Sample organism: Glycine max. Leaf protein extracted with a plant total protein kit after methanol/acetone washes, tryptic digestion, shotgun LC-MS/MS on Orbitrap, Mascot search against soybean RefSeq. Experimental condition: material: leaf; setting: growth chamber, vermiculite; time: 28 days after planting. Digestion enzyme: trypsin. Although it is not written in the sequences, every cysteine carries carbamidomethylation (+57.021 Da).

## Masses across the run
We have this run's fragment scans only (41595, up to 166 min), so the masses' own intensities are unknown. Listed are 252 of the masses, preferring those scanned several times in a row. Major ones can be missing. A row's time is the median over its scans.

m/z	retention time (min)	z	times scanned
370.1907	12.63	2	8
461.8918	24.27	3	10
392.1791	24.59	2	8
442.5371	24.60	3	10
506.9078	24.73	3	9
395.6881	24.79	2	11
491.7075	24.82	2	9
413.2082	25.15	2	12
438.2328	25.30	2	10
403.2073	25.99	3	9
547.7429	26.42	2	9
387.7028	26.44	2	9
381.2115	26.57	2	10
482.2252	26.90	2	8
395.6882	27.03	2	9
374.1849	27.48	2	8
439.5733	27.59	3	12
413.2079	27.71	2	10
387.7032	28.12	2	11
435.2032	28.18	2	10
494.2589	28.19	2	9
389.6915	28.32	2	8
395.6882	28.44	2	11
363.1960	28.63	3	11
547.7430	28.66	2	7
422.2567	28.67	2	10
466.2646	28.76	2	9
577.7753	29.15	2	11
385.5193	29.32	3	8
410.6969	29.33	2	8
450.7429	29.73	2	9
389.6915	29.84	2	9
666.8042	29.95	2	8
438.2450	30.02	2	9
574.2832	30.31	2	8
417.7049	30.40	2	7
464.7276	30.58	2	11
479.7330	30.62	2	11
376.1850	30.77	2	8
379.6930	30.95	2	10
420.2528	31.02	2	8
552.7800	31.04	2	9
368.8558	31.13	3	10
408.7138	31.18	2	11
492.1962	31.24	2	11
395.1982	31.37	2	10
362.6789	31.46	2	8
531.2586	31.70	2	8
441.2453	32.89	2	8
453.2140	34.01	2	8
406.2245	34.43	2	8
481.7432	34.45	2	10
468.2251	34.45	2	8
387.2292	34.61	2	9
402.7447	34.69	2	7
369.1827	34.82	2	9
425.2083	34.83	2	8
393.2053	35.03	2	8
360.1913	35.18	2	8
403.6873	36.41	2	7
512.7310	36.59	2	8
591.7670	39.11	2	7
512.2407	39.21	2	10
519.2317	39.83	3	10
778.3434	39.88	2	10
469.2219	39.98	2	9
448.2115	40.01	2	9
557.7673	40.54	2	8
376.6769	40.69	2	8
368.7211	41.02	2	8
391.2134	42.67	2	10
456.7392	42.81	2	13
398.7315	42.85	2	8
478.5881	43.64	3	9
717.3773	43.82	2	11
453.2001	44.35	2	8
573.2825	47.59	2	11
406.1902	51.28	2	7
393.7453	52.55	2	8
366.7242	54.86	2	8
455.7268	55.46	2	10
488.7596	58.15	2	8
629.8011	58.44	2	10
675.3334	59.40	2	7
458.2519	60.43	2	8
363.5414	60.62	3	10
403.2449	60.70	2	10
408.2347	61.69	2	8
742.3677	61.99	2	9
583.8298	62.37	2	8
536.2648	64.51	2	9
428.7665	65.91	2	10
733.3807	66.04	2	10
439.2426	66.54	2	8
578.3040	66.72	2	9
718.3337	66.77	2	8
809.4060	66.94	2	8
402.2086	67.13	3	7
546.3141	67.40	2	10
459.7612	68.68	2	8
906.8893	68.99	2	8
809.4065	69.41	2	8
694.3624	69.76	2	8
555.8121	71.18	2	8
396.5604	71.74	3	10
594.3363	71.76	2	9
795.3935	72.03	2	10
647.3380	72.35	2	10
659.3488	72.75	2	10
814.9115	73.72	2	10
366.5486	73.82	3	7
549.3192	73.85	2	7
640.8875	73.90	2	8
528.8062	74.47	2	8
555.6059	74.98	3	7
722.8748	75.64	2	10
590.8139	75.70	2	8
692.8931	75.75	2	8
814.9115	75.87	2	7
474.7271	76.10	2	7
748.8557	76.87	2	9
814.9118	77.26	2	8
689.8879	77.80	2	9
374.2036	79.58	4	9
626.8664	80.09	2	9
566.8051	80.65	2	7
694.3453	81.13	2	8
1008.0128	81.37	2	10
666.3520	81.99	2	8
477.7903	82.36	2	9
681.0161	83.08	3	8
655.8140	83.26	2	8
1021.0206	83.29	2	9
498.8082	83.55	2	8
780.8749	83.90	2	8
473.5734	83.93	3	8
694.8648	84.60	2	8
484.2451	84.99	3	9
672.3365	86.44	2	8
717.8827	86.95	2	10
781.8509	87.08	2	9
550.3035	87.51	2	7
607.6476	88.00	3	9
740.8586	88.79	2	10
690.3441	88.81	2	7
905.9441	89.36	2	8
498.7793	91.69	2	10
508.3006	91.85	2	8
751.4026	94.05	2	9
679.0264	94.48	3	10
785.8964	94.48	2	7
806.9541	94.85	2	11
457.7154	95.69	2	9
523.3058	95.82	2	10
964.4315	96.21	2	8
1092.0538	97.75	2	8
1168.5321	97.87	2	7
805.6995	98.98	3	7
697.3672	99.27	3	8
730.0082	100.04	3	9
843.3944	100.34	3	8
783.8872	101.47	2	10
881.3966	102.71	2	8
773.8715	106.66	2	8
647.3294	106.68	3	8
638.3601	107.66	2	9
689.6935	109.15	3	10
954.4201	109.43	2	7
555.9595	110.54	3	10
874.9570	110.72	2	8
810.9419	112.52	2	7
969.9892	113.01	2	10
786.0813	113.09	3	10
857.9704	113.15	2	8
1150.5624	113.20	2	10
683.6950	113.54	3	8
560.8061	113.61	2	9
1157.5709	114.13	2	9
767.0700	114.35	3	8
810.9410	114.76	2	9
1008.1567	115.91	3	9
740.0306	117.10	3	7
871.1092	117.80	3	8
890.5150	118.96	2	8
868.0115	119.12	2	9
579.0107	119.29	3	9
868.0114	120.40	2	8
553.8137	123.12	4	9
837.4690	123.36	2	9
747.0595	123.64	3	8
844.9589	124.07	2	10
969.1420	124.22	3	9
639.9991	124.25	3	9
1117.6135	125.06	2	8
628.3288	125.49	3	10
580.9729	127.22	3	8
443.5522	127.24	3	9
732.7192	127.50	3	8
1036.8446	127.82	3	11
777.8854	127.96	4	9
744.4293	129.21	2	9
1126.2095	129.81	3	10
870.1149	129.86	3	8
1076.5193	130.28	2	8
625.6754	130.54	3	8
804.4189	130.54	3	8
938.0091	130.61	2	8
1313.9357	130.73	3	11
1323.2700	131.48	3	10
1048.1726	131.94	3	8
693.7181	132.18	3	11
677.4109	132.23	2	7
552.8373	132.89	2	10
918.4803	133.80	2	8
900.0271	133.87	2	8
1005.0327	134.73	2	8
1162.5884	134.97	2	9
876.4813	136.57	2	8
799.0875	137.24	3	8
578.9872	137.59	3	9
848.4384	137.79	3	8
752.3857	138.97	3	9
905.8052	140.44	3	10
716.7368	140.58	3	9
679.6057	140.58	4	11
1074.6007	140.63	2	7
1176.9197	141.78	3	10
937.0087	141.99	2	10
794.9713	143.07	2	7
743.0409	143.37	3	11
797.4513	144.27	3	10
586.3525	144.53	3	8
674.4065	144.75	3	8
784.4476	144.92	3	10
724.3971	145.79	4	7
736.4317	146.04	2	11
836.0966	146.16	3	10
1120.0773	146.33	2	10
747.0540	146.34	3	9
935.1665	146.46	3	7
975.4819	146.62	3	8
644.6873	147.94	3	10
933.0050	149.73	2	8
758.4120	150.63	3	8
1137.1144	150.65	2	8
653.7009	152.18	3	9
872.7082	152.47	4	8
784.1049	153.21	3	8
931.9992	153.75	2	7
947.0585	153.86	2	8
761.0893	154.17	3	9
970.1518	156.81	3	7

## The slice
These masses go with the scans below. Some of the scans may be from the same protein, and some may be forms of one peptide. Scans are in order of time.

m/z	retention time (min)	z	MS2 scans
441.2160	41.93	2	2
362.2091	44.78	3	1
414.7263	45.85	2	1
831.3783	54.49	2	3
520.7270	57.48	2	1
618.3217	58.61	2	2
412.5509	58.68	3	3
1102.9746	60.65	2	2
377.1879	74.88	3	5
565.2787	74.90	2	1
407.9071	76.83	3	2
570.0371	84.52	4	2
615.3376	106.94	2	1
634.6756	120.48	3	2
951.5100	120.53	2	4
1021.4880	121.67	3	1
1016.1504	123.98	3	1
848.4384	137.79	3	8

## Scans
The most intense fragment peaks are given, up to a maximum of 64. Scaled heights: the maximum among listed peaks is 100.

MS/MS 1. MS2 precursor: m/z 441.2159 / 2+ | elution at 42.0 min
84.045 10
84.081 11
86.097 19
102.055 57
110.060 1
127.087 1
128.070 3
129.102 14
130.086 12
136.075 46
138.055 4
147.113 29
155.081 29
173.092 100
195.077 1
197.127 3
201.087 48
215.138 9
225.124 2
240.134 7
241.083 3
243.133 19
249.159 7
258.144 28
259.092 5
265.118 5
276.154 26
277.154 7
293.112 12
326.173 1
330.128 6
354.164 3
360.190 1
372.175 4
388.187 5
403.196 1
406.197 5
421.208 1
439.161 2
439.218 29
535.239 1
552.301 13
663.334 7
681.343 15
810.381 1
Ions assigned: 147.113 -> y1 +K, 276.154 -> y2 +E, 439.218 -> y3 +Y, 552.301 -> y4 +L, 681.343 -> y5 +E, 810.381 -> y6 +E, 201.087 -> b2 +AE, 330.128 -> b3 +E, 129.102 -> y1-H2O, 130.086 -> y1-NH3, 258.144 -> y2-H2O, 421.208 -> y3-H2O, 663.334 -> y5-H2O, 173.092 -> a2, 215.138 -> int. EL-CO, 225.124 -> int. EL-H2O, 241.083 -> int. EE-H2O, 243.133 -> int. EL, 249.159 -> int. LY-CO, 259.092 -> int. EE, 265.118 -> int. YE-CO, 277.154 -> int. LY, 293.112 -> int. YE, 354.164 -> int. EEL-H2O, 372.175 -> int. EEL, 388.187 -> int. ELY-H2O, 406.197 -> int. ELY, 535.239 -> int. EELY, 84.045 -> E-H2O immonium, 84.081 -> K-NH3 immonium, 86.097 -> L/I immonium, 102.055 -> E immonium, 136.075 -> Y immonium
Interpretation: AEELYEK
Probability correct: 0.99
Lower-ranked matches: none
Protein: Adenosylhomocysteinase (LOC100786939, I1KS65)

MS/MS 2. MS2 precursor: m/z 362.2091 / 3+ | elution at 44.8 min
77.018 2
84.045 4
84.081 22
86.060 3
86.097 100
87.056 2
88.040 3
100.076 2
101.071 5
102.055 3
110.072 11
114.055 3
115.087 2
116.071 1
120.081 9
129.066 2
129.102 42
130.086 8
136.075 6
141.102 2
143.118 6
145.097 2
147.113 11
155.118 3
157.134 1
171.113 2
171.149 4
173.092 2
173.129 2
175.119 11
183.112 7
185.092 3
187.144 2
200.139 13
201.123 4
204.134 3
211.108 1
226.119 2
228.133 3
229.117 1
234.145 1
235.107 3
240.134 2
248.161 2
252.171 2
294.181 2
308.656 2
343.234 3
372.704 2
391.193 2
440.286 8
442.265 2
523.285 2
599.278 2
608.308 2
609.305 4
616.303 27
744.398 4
Ions assigned: 175.119 -> y1 +R, 391.193 -> y3 +TD, 616.303 -> y5 +PQ, 308.656 -> y5^2, 744.398 -> y6 +K, 372.704 -> y6^2, 228.133 -> b2 +IN, 599.278 -> y5-NH3, 211.108 -> b2-NH3, 200.139 -> a2, 226.119 -> int. PQ, 84.045 -> Q-NH3 immonium, 84.081 -> K-NH3 immonium, 86.097 -> L/I immonium, 87.056 -> N immonium, 88.040 -> D immonium, 101.071 -> Q immonium
Interpretation: INIKPQTDR
Probability correct: 0.98
Lower-ranked matches: none
Protein: a variant or close relative of Adenosylhomocysteinase (LOC100786939, I1KS65)

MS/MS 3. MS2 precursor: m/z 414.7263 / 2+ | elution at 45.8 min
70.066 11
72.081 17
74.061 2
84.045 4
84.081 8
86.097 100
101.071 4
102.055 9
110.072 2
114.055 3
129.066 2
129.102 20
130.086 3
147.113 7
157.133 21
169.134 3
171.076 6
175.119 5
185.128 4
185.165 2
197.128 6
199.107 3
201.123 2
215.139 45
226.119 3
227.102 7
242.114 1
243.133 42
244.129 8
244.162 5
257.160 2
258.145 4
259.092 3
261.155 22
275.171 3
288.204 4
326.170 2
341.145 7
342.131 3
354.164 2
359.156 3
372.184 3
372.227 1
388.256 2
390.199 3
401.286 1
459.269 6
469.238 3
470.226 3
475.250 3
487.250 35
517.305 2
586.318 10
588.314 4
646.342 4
Ions assigned: 147.113 -> y1 +K, 261.155 -> y2 +N, 390.199 -> y3 +E, 487.250 -> y4 +P, 244.129 -> y4^2, 586.318 -> y5 +V, 243.133 -> b2 +LE, 129.102 -> y1-H2O, 130.086 -> y1-NH3, 372.184 -> y3-H2O, 469.238 -> y4-H2O, 470.226 -> y4-NH3, 215.139 -> a2, 169.134 -> int. VP-CO, 197.128 -> int. VP, 199.107 -> int. PE-CO, 227.102 -> int. PE, 326.170 -> int. EVP, 341.145 -> int. PEN, 70.066 -> P immonium, 72.081 -> V immonium, 84.045 -> E-H2O immonium, 84.081 -> K-NH3 immonium, 86.097 -> L/I immonium, 102.055 -> E immonium
Interpretation: LEVPENK
Probability correct: 0.99
Lower-ranked matches: none
Protein: Uncharacterized protein (LOC100500328, C6T1E2)

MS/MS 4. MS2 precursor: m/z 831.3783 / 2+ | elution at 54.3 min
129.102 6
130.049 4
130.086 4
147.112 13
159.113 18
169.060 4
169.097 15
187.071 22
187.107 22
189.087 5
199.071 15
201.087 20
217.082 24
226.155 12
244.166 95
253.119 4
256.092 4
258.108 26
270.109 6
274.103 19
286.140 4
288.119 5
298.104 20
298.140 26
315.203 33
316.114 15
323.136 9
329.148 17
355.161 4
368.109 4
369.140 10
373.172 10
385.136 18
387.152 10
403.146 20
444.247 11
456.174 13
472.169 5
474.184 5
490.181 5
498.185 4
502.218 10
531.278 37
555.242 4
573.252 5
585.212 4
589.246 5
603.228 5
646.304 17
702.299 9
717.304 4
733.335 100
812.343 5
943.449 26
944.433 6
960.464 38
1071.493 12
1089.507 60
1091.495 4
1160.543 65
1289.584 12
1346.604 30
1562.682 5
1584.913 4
Ions assigned: 147.112 -> y1 +K, 244.166 -> y2 +P, 315.203 -> y3 +A, 444.247 -> y4 +E, 531.278 -> y5 +S, 646.304 -> y6 +D, 733.335 -> y7 +S, 960.464 -> y9 +QV, 1089.507 -> y10 +E, 1160.543 -> y11 +A, 1289.584 -> y12 +E, 1346.604 -> y13 +G, 1562.682 -> y15 +SE, 187.107 -> b2 +VS, 373.172 -> b4 +EG, 502.218 -> b5 +E, 573.252 -> b6 +A, 702.299 -> b7 +E, 129.102 -> y1-H2O, 130.086 -> y1-NH3, 226.155 -> y2-H2O, 1071.493 -> y10-H2O, 169.097 -> b2-H2O, 298.140 -> b3-H2O, 355.161 -> b4-H2O, 555.242 -> b6-H2O, 812.343 -> b8-H2O, 159.113 -> a2, 169.060 -> int. EG-H2O, 187.071 -> int. EG, 189.087 -> int. SE-CO, 199.071 -> int. SE-H2O, 201.087 -> int. EA, 217.082 -> int. SE, 256.092 -> int. SEG-H2O, 258.108 -> int. EQ, 270.109 -> int. SEA-H2O, 274.103 -> int. SEG, 288.119 -> int. SEA, 298.104 -> int. EGE-H2O, 316.114 -> int. EGE, 329.148 -> int. AEQ, 387.152 -> int. EGEA, 403.146 -> int. SEGE
Interpretation: VSEGEAEQVSDSEAPK
Probability correct: 0.99
Lower-ranked matches: none
Protein: Uncharacterized protein (LOC100500328, C6T1E2)

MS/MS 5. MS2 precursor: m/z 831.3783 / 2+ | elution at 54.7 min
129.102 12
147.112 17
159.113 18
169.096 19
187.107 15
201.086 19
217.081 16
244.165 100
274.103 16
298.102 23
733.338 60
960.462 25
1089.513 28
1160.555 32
The same precursor as scan 4 and at about the same time. Shared peaks include that scan's b2, y1, y2, y7, y9, y10 and y11.
Ions assigned: 147.112 -> y1 +K, 244.165 -> y2 +P, 733.338 -> y7, 960.462 -> y9 +QV, 1089.513 -> y10 +E, 1160.555 -> y11 +A, 187.107 -> b2 +VS, 129.102 -> y1-H2O, 169.096 -> b2-H2O, 159.113 -> a2, 201.086 -> int. EA, 217.081 -> int. SE, 274.103 -> int. SEG
Interpretation: VSEGEAEQVSDSEAPK
Probability correct: 0.90
Lower-ranked matches: none
Protein: Uncharacterized protein (LOC100500328, C6T1E2)

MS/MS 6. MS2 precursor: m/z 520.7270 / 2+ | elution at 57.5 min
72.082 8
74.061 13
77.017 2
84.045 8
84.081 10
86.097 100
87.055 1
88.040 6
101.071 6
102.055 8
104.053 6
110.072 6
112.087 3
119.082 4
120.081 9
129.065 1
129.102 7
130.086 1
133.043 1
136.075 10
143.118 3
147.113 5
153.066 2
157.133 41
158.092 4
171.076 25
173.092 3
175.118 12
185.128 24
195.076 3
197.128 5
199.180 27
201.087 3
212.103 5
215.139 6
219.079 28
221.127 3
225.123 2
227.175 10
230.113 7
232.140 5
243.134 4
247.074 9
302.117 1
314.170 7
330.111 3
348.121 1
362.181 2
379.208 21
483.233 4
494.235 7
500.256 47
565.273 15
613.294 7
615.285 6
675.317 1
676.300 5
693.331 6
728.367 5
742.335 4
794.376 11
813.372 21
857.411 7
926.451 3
Ions assigned: 175.118 -> y1 +R, 232.140 -> y2 +G, 379.208 -> y3 +F, 494.235 -> y4 +D, 565.273 -> y5 +A, 693.331 -> y6 +Q, 794.376 -> y7 +T, 247.074 -> b2 +DM, 348.121 -> b3 +T, 158.092 -> y1-NH3, 362.181 -> y3-NH3, 675.317 -> y6-H2O, 676.300 -> y6-NH3, 330.111 -> b3-H2O, 88.040 -> a1, 219.079 -> a2, 74.061 -> T immonium, 84.045 -> Q-NH3 immonium, 101.071 -> Q immonium, 104.053 -> M immonium, 112.087 -> R-NH3 immonium, 120.081 -> F immonium
Interpretation: DMTQADFGR
Probability correct: 0.99
Lower-ranked matches: none
Protein: a variant or close relative of Adenosylhomocysteinase (LOC100786939, I1KS65)
Further peaks fit a co-eluting peptide: ALEIDPNNR/2 at m/z 521.27, with 185.128 -> b2, 314.170 -> b3, 500.256 -> y4, 615.285 -> y5, 728.367 -> y6, 857.411 -> y7

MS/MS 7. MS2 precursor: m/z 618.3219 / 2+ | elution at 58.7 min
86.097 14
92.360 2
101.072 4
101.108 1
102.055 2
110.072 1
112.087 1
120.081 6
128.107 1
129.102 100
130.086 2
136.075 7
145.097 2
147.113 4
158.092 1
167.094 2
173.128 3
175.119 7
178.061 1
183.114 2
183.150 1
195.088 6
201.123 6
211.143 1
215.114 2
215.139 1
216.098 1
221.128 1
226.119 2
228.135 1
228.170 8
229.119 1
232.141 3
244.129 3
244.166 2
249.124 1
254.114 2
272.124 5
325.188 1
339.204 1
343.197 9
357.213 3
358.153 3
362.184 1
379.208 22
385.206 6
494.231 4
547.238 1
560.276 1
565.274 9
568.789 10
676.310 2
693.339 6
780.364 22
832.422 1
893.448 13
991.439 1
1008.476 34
Ions assigned: 175.119 -> y1 +R, 232.141 -> y2 +G, 379.208 -> y3 +F, 494.231 -> y4 +D, 565.274 -> y5 +A, 693.339 -> y6 +Q, 780.364 -> y7 +S, 893.448 -> y8 +L, 1008.476 -> y9 +D, 568.789 -> y10^2 +K, 228.170 -> b2 +VK, 343.197 -> b3 +D, 158.092 -> y1-NH3, 215.114 -> y2-NH3, 362.184 -> y3-NH3, 676.310 -> y6-NH3, 560.276 -> y10-NH3^2, 211.143 -> b2-NH3, 325.188 -> b3-H2O, 173.128 -> int. LS-CO, 183.114 -> int. LS-H2O, 201.123 -> int. LS, 216.098 -> int. SQ, 229.119 -> int. DL, 244.129 -> int. KD, 357.213 -> int. KDL, 86.097 -> L/I immonium, 101.072 -> Q immonium, 101.108 -> K immonium, 112.087 -> R-NH3 immonium, 120.081 -> F immonium
Interpretation: VKDLSQADFGR
Probability correct: 0.99
Lower-ranked matches: none
Protein: Adenosylhomocysteinase (LOC100786939, I1KS65)

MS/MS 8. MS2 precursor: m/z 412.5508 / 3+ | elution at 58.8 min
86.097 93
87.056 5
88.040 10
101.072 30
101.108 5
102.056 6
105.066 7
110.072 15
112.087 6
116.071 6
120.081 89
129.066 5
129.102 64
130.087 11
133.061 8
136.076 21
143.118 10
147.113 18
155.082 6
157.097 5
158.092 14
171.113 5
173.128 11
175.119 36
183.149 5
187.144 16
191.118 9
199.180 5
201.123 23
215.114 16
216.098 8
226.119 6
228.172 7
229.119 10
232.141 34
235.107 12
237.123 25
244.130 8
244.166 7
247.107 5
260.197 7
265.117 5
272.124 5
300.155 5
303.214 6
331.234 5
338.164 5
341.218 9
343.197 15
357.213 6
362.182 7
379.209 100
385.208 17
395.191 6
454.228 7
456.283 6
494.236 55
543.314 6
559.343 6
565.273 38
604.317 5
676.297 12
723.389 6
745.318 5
The same neutral mass as scan 7, in a different charge state and at about the same time. The peaks in common include scan 7's b2, b3, y1, y2, y3, y4 and y5.
Ions assigned: 175.119 -> y1 +R, 232.141 -> y2 +G, 379.209 -> y3 +F, 494.236 -> y4 +D, 565.273 -> y5 +A, 228.172 -> b2 +VK, 343.197 -> b3 +D, 456.283 -> b4 +L, 543.314 -> b5 +S, 158.092 -> y1-NH3, 215.114 -> y2-NH3, 362.182 -> y3-NH3, 338.164 -> y6-H2O^2, 173.128 -> int. LS-CO, 201.123 -> int. LS, 216.098 -> int. SQ, 229.119 -> int. DL, 244.130 -> int. KD, 357.213 -> int. KDL, 86.097 -> L/I immonium, 88.040 -> D immonium, 101.072 -> Q immonium, 101.108 -> K immonium, 112.087 -> R-NH3 immonium, 120.081 -> F immonium
Interpretation: VKDLSQADFGR
Probability correct: 0.98
Lower-ranked matches: none
Protein: Adenosylhomocysteinase (LOC100786939, I1KS65)

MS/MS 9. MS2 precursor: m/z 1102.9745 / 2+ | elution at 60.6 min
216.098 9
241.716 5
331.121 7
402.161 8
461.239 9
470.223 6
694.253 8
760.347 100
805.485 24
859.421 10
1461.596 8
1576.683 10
Ions assigned: 461.239 -> y4, 760.347 -> y7 +PSD, 859.421 -> y8 +V, 402.161 -> b4, 216.098 -> int. TN
Interpretation: ADTNLDGGGEATEDVPSDNAEK
Probability correct: 0.60
Lower-ranked matches: none
Protein: Uncharacterized protein (LOC100500328, C6T1E2), if the peptide is right

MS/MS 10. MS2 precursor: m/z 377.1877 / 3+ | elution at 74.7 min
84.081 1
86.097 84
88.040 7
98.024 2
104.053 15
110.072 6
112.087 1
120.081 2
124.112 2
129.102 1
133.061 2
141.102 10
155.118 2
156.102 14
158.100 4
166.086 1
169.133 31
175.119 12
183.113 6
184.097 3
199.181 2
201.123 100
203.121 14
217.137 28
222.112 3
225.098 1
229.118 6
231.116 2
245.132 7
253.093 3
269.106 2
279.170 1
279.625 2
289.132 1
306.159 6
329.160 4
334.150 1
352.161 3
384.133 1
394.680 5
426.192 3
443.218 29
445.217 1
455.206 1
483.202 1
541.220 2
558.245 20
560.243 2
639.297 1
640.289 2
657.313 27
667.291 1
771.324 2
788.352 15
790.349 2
Ions assigned: 175.119 -> y1 +R, 306.159 -> y2 +M, 443.218 -> y3 +H, 222.112 -> y3^2, 558.245 -> y4 +D, 279.625 -> y4^2, 657.313 -> y5 +V, 329.160 -> y5^2, 788.352 -> y6 +M, 394.680 -> y6^2, 229.118 -> b2 +DI, 289.132 -> y2-NH3, 426.192 -> y3-NH3, 541.220 -> y4-NH3, 639.297 -> y5-H2O, 640.289 -> y5-NH3, 771.324 -> y6-NH3, 88.040 -> a1, 201.123 -> a2, 203.121 -> int. MV-CO, 217.137 -> int. IM-CO, 225.098 -> int. DH-CO, 231.116 -> int. MV, 245.132 -> int. IM, 253.093 -> int. DH, 269.106 -> int. HM, 352.161 -> int. VDH, 384.133 -> int. DHM, 483.202 -> int. MVDH, 86.097 -> L/I immonium, 104.053 -> M immonium, 110.072 -> H immonium, 112.087 -> R-NH3 immonium
Interpretation: DIIMVDHMR
Probability correct: 0.99
Lower-ranked matches: none
Protein: Adenosylhomocysteinase (LOC100786939, I1KS65)

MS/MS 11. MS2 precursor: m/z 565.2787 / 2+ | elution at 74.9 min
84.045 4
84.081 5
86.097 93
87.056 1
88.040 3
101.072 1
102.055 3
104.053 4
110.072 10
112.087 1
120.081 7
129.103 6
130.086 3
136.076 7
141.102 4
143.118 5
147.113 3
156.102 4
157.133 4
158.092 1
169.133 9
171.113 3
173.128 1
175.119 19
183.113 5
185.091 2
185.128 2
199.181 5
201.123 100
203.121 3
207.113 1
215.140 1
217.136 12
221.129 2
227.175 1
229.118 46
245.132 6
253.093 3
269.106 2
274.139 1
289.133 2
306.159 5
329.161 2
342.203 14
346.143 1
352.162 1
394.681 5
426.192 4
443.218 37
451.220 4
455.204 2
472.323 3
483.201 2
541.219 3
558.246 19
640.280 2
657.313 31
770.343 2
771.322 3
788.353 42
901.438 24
The same neutral mass as scan 10, at another charge and at about the same time. The peaks in common include scan 10's y1, y2, y3, y4, y5, y5^2, y6 and y6^2.
Ions assigned: 175.119 -> y1 +R, 306.159 -> y2 +M, 443.218 -> y3 +H, 558.246 -> y4 +D, 657.313 -> y5 +V, 329.161 -> y5^2, 788.353 -> y6 +M, 394.681 -> y6^2, 901.438 -> y7 +I, 451.220 -> y7^2, 229.118 -> b2 +DI, 342.203 -> b3 +I, 158.092 -> y1-NH3, 289.133 -> y2-NH3, 426.192 -> y3-NH3, 541.219 -> y4-NH3, 640.280 -> y5-NH3, 770.343 -> y6-H2O, 771.322 -> y6-NH3, 88.040 -> a1, 201.123 -> a2, 199.181 -> int. II-CO, 217.136 -> int. IM-CO, 227.175 -> int. II, 245.132 -> int. IM, 253.093 -> int. DH, 269.106 -> int. HM, 346.143 -> int. MVD, 352.162 -> int. VDH, 483.201 -> int. MVDH, 86.097 -> L/I immonium, 104.053 -> M immonium, 110.072 -> H immonium, 112.087 -> R-NH3 immonium
Interpretation: DIIMVDHMR
Probability correct: 0.99
Lower-ranked matches: none
Protein: Adenosylhomocysteinase (LOC100786939, I1KS65)

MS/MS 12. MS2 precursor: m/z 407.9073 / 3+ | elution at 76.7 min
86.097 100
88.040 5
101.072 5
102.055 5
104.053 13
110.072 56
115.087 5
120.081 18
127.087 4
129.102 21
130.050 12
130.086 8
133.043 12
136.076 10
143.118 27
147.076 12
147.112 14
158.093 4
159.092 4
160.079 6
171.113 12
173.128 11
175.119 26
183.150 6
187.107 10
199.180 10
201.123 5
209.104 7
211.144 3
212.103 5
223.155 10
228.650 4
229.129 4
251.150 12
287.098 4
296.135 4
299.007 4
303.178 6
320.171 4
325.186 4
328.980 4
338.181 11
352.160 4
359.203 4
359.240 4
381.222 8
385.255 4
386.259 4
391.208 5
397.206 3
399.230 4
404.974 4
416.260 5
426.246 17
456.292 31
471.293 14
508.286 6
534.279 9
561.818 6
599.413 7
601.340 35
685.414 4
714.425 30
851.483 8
Ions assigned: 175.119 -> y1 +R, 303.178 -> y3 +GA, 416.260 -> y4 +L, 601.340 -> y6 +GQ, 714.425 -> y7 +L, 851.483 -> y8 +H, 426.246 -> y8^2, 561.818 -> y11^2 +ASL, 171.113 -> b2 +VA, 508.286 -> b5 +SLH, 158.093 -> y1-NH3, 229.129 -> y2-NH3, 399.230 -> y4-NH3, 143.118 -> a2, 173.128 -> int. SL-CO, 201.123 -> int. SL, 223.155 -> int. LH-CO, 251.150 -> int. LH, 320.171 -> int. SLH-H2O, 338.181 -> int. SLH, 86.097 -> L/I immonium, 101.072 -> Q immonium, 110.072 -> H immonium
Interpretation: VASLHLGQLGAR
Probability correct: 0.99
Lower-ranked matches: none
Protein: a variant or close relative of Adenosylhomocysteinase (LOC100786939, I1KS65)

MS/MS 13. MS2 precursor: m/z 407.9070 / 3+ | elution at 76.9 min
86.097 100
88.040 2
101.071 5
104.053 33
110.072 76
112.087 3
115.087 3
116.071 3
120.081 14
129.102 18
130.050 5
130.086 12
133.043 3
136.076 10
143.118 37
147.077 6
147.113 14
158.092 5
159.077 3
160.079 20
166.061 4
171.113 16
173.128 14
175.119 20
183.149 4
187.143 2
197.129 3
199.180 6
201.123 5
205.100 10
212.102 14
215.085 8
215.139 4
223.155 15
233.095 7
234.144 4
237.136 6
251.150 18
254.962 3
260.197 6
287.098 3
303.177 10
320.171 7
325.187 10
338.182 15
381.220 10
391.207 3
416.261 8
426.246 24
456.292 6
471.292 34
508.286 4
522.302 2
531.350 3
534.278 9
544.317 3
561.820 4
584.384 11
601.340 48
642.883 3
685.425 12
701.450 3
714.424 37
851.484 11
Same precursor as scan 12 and at about the same time. Shared peaks include scan 12's y1, y3, y4, y6, y7, y8, y8^2 and y11^2.
Ions assigned: 175.119 -> y1 +R, 303.177 -> y3 +GA, 416.261 -> y4 +L, 544.317 -> y5 +Q, 601.340 -> y6 +G, 714.424 -> y7 +L, 851.484 -> y8 +H, 426.246 -> y8^2, 561.820 -> y11^2 +ASL, 171.113 -> b2 +VA, 508.286 -> b5 +SLH, 158.092 -> y1-NH3, 143.118 -> a2, 159.077 -> int. AS, 173.128 -> int. SL-CO, 201.123 -> int. SL, 223.155 -> int. LH-CO, 251.150 -> int. LH, 320.171 -> int. SLH-H2O, 338.182 -> int. SLH, 86.097 -> L/I immonium, 101.071 -> Q immonium, 110.072 -> H immonium, 112.087 -> R-NH3 immonium
Interpretation: VASLHLGQLGAR
Probability correct: 0.99
Lower-ranked matches: none
Protein: a variant or close relative of Adenosylhomocysteinase (LOC100786939, I1KS65)

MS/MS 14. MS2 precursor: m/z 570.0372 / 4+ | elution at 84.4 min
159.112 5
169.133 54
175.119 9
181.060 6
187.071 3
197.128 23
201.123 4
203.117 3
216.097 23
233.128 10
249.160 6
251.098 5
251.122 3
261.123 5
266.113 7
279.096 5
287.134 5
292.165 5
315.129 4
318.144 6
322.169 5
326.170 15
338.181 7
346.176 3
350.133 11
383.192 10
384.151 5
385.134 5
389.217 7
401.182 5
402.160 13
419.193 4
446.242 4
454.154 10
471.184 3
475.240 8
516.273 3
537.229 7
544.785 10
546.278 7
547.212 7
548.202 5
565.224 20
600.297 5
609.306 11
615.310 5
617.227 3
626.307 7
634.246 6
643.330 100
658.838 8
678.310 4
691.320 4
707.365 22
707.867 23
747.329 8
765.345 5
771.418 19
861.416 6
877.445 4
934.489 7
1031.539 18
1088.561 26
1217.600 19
Ions assigned: 175.119 -> y1 +R, 338.181 -> y2 +Y, 475.240 -> y3 +H, 546.278 -> y4 +A, 643.330 -> y5 +P, 322.169 -> y5^2, 771.418 -> y6 +K, 934.489 -> y7 +Y, 1031.539 -> y8 +P, 516.273 -> y8^2, 1088.561 -> y9 +G, 544.785 -> y9^2, 1217.600 -> y10 +E, 609.306 -> y10^2, 658.838 -> y11^2 +V, 707.365 -> y12^2 +P, 216.097 -> b2 +SQ, 287.134 -> b3 +A, 402.160 -> b4 +D, 565.224 -> b5 +Y, 678.310 -> b6 +I, 765.345 -> b7 +S, 626.307 -> y5-NH3, 600.297 -> y10-H2O^2, 384.151 -> b4-H2O, 385.134 -> b4-NH3, 547.212 -> b5-H2O, 548.202 -> b5-NH3, 747.329 -> b7-H2O, 537.229 -> a5, 169.133 -> int. VP-CO, 187.071 -> int. AD, 197.128 -> int. VP, 201.123 -> int. IS, 233.128 -> int. PY-CO, 261.123 -> int. PY, 279.096 -> int. DY, 292.165 -> int. YK, 315.129 -> int. QAD, 318.144 -> int. GPY, 326.170 -> int. PVE, 350.133 -> int. ADY, 383.192 -> int. PVEG, 389.217 -> int. PYK, 446.242 -> int. GPYK, 707.867 -> y12^2 13C
Interpretation: SQADYISVPVEGPYKPAHYR
Probability correct: 0.99
Lower-ranked matches: none
Protein: Adenosylhomocysteinase (LOC100786939, I1KS65)

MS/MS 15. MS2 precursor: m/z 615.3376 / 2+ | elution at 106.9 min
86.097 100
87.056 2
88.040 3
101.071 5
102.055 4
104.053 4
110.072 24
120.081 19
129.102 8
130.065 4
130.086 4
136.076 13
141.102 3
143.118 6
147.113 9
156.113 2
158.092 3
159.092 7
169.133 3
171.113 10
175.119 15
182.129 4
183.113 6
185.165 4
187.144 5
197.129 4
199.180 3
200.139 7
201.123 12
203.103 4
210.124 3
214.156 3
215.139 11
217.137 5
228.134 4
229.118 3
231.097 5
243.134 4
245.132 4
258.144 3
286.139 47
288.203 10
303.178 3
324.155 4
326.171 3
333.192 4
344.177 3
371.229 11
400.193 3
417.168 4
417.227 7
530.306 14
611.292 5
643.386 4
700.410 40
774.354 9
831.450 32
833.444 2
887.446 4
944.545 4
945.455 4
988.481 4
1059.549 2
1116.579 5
Ions assigned: 175.119 -> y1 +R, 303.178 -> y2 +Q, 417.227 -> y3 +N, 530.306 -> y4 +L, 643.386 -> y5 +I, 700.410 -> y6 +G, 831.450 -> y7 +M, 944.545 -> y8 +I, 1059.549 -> y9 +D, 1116.579 -> y10 +G, 171.113 -> b2 +LG, 286.139 -> b3 +D, 158.092 -> y1-NH3, 400.193 -> y3-NH3, 143.118 -> a2, 258.144 -> a3, 200.139 -> int. LN-CO, 201.123 -> int. DI-CO, 217.137 -> int. IM-CO, 228.134 -> int. LN, 229.118 -> int. DI, 245.132 -> int. IM, 86.097 -> L/I immonium, 87.056 -> N immonium, 88.040 -> D immonium, 101.071 -> Q immonium, 104.053 -> M immonium
Interpretation: LGDIMGILNQR
Probability correct: 0.99
Lower-ranked matches: none
Protein: Uncharacterized protein (LOC100500328, C6T1E2)

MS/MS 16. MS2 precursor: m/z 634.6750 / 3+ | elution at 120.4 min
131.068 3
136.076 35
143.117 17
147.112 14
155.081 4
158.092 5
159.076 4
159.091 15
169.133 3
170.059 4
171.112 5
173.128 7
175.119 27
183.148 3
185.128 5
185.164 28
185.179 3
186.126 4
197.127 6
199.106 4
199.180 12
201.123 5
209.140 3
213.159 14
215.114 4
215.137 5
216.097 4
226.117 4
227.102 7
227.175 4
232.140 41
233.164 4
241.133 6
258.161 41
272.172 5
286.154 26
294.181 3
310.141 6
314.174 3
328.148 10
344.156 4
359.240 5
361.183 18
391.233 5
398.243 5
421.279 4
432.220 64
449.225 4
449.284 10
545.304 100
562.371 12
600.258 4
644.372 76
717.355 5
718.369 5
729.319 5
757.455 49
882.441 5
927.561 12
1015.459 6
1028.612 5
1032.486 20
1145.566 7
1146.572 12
Ions assigned: 175.119 -> y1 +R, 232.140 -> y2 +G, 361.183 -> y3 +E, 432.220 -> y4 +A, 545.304 -> y5 +L, 644.372 -> y6 +V, 757.455 -> y7 +I, 927.561 -> y9 +GI, 1028.612 -> y10 +T, 286.154 -> b2 +WV, 1032.486 -> b9, 1145.566 -> b10 +I, 158.092 -> y1-NH3, 215.114 -> y2-NH3, 344.156 -> y3-NH3, 314.174 -> y6-NH3^2, 1015.459 -> b9-NH3, 258.161 -> a2, 143.117 -> int. GI-CO, 159.076 -> int. TG, 171.112 -> int. GI, 185.128 -> int. LA, 185.164 -> int. IV-CO, 199.106 -> int. PE-CO, 199.180 -> int. II-CO, 213.159 -> int. IV, 216.097 -> int. TN, 227.102 -> int. PE, 227.175 -> int. II, 310.141 -> int. PET-H2O, 328.148 -> int. PET, 600.258 -> int. PETNTG, 159.091 -> W immonium
Interpretation: WVFPETNTGIIVLAEGR
Probability correct: 0.99
Lower-ranked matches: none
Protein: Adenosylhomocysteinase (LOC100786939, I1KS65)

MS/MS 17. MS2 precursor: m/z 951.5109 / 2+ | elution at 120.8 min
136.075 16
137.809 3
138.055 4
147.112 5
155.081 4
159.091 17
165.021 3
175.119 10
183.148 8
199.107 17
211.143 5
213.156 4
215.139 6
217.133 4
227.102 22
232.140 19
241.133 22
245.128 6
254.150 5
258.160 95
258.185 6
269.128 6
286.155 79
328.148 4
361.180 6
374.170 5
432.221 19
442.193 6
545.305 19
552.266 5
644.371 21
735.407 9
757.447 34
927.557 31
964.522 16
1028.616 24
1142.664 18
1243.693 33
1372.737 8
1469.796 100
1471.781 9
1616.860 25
The same neutral mass as scan 16, in a different charge state and at about the same time. Recurring here: scan 16's y2, y3, y4, y5, y6, y7, y9 and y10.
Ions assigned: 175.119 -> y1 +R, 232.140 -> y2 +G, 361.180 -> y3 +E, 432.221 -> y4 +A, 545.305 -> y5 +L, 644.371 -> y6 +V, 757.447 -> y7 +I, 927.557 -> y9 +GI, 1028.616 -> y10 +T, 1142.664 -> y11 +N, 1243.693 -> y12 +T, 1372.737 -> y13 +E, 1469.796 -> y14 +P, 735.407 -> y14^2, 1616.860 -> y15 +F, 286.155 -> b2 +WV, 258.160 -> a2, 199.107 -> int. PE-CO, 217.133 -> int. FP-CO, 227.102 -> int. PE, 245.128 -> int. FP, 328.148 -> int. PET, 374.170 -> int. FPE, 442.193 -> int. PETN, 159.091 -> W immonium
Interpretation: WVFPETNTGIIVLAEGR
Probability correct: 0.99
Lower-ranked matches: none
Protein: Adenosylhomocysteinase (LOC100786939, I1KS65)

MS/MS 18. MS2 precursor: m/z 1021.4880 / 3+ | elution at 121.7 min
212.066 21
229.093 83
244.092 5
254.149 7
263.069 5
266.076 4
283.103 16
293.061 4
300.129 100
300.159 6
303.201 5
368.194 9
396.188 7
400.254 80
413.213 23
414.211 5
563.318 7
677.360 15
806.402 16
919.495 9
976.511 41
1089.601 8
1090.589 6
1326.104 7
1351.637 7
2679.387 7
Ions assigned: 303.201 -> y3 +GVK, 400.254 -> y4 +P, 563.318 -> y5 +Y, 677.360 -> y6 +N, 806.402 -> y7 +E, 919.495 -> y8 +L, 976.511 -> y9 +G, 1089.601 -> y10 +L, 229.093 -> b2 +NN, 300.129 -> b3 +A, 413.213 -> b4 +I, 212.066 -> b2-NH3, 283.103 -> b3-NH3, 396.188 -> b4-NH3, 244.092 -> int. NE, 254.149 -> int. PGV, 263.069 -> int. DM[+15.9949]
Interpretation: NNAIVCNIGHFDNEIDM[+15.9949]LGLENYPGVK
Probability correct: 0.90
Lower-ranked matches: none
Protein: Adenosylhomocysteinase (LOC100786939, I1KS65)

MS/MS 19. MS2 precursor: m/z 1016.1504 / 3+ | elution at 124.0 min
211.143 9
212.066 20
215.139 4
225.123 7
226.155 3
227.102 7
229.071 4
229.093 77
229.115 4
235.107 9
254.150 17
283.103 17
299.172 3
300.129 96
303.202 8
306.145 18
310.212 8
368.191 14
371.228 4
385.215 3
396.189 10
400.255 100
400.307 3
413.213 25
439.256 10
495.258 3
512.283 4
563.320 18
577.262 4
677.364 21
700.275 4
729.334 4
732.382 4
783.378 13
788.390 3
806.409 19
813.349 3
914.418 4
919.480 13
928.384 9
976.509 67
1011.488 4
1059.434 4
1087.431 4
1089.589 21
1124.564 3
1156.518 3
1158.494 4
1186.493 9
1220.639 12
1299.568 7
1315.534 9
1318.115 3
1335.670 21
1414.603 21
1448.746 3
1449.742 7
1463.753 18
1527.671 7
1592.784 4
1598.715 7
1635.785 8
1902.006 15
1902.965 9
Relative to scan 18, this peptide measures about 16.01 Da lighter. Shared peaks include that scan's y3, y4, y5, y6, y7, y8, y9 and y10.
Ions assigned: 303.202 -> y3 +GVK, 400.255 -> y4 +P, 563.320 -> y5 +Y, 677.364 -> y6 +N, 806.409 -> y7 +E, 919.480 -> y8 +L, 976.509 -> y9 +G, 1089.589 -> y10 +L, 1220.639 -> y11 +M, 1335.670 -> y12 +D, 1448.746 -> y13 +I, 229.093 -> b2 +NN, 300.129 -> b3 +A, 413.213 -> b4 +I, 512.283 -> b5 +V, 1598.715 -> b14, 788.390 -> y7-H2O, 212.066 -> b2-NH3, 283.103 -> b3-NH3, 396.189 -> b4-NH3, 495.258 -> b5-NH3, 254.150 -> int. PGV, 299.172 -> int. NAI
Interpretation: NNAIVCNIGHFDNEIDMLGLENYPGVK
Probability correct: 0.99
Lower-ranked matches: none
Protein: Adenosylhomocysteinase (LOC100786939, I1KS65)

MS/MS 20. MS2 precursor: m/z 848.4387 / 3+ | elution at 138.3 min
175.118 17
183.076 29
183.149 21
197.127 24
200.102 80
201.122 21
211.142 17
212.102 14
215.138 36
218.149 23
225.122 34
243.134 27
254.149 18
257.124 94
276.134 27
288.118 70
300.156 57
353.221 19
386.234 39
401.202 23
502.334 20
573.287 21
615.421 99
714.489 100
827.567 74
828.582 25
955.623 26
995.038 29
Ions assigned: 175.118 -> y1 +R, 502.334 -> y4 +TII, 615.421 -> y5 +L, 714.489 -> y6 +V, 827.567 -> y7 +I, 955.623 -> y8 +Q, 288.118 -> b3 +TGE, 401.202 -> b4 +L, 300.156 -> int. GEL
Interpretation: TGELPDPNSTDNAEFQIVLTIIR
Probability correct: 0.90
Lower-ranked matches: none
Protein: Adenosylhomocysteinase (LOC100786939, I1KS65)

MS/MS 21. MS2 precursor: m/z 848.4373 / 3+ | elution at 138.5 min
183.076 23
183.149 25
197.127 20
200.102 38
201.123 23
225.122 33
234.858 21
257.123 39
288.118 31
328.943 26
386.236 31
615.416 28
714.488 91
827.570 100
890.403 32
The same precursor as scan 20 and at about the same time. Shared peaks include scan 20's b3, y5, y6 and y7.
Ions assigned: 615.416 -> y5, 714.488 -> y6 +V, 827.570 -> y7 +I, 288.118 -> b3 +TGE
Interpretation: TGELPDPNSTDNAEFQIVLTIIR
Probability correct: 0.60
Lower-ranked matches: none
Protein: Adenosylhomocysteinase (LOC100786939, I1KS65), if the peptide is right

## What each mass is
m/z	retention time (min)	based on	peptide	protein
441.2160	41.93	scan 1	AEELYEK	Adenosylhomocysteinase (I1KS65)
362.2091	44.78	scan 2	INIKPQTDR	a variant or close relative of Adenosylhomocysteinase (I1KS65)
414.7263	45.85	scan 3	LEVPENK	Uncharacterized protein (C6T1E2)
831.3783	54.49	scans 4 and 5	VSEGEAEQVSDSEAPK	Uncharacterized protein (C6T1E2)
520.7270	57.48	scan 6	DMTQADFGR	a variant or close relative of Adenosylhomocysteinase (I1KS65)
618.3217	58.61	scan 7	VKDLSQADFGR	Adenosylhomocysteinase (I1KS65)
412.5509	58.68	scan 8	VKDLSQADFGR	Adenosylhomocysteinase (I1KS65)
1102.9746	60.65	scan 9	ADTNLDGGGEATEDVPSDNAEK (uncertain)	Uncharacterized protein (C6T1E2), if the peptide is right
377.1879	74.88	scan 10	DIIMVDHMR	Adenosylhomocysteinase (I1KS65)
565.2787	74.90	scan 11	DIIMVDHMR	Adenosylhomocysteinase (I1KS65)
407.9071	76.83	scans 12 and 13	VASLHLGQLGAR	a variant or close relative of Adenosylhomocysteinase (I1KS65)
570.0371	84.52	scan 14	SQADYISVPVEGPYKPAHYR	Adenosylhomocysteinase (I1KS65)
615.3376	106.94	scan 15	LGDIMGILNQR	Uncharacterized protein (C6T1E2)
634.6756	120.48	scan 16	WVFPETNTGIIVLAEGR	Adenosylhomocysteinase (I1KS65)
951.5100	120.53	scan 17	WVFPETNTGIIVLAEGR	Adenosylhomocysteinase (I1KS65)
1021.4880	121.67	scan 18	NNAIVCNIGHFDNEIDM[+15.9949]LGLENYPGVK	Adenosylhomocysteinase (I1KS65)
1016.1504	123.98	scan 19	NNAIVCNIGHFDNEIDMLGLENYPGVK	Adenosylhomocysteinase (I1KS65)
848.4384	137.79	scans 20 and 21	TGELPDPNSTDNAEFQIVLTIIR	Adenosylhomocysteinase (I1KS65)

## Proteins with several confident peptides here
- Scans 1, 2, 6, 7, 8, 10, 11, 12, 13, 14, 16, 17, 18, 19 and 20: 10 peptides of Adenosylhomocysteinase (LOC100786939, I1KS65) or of its close relatives. Scan 21 may belong here too.
- Scans 3, 4, 5 and 15: 3 peptides of Uncharacterized protein (LOC100500328, C6T1E2). These scans cover residues 75-90, 99-109 and 133-139 of its 213 residues. Scan 9 may belong here too.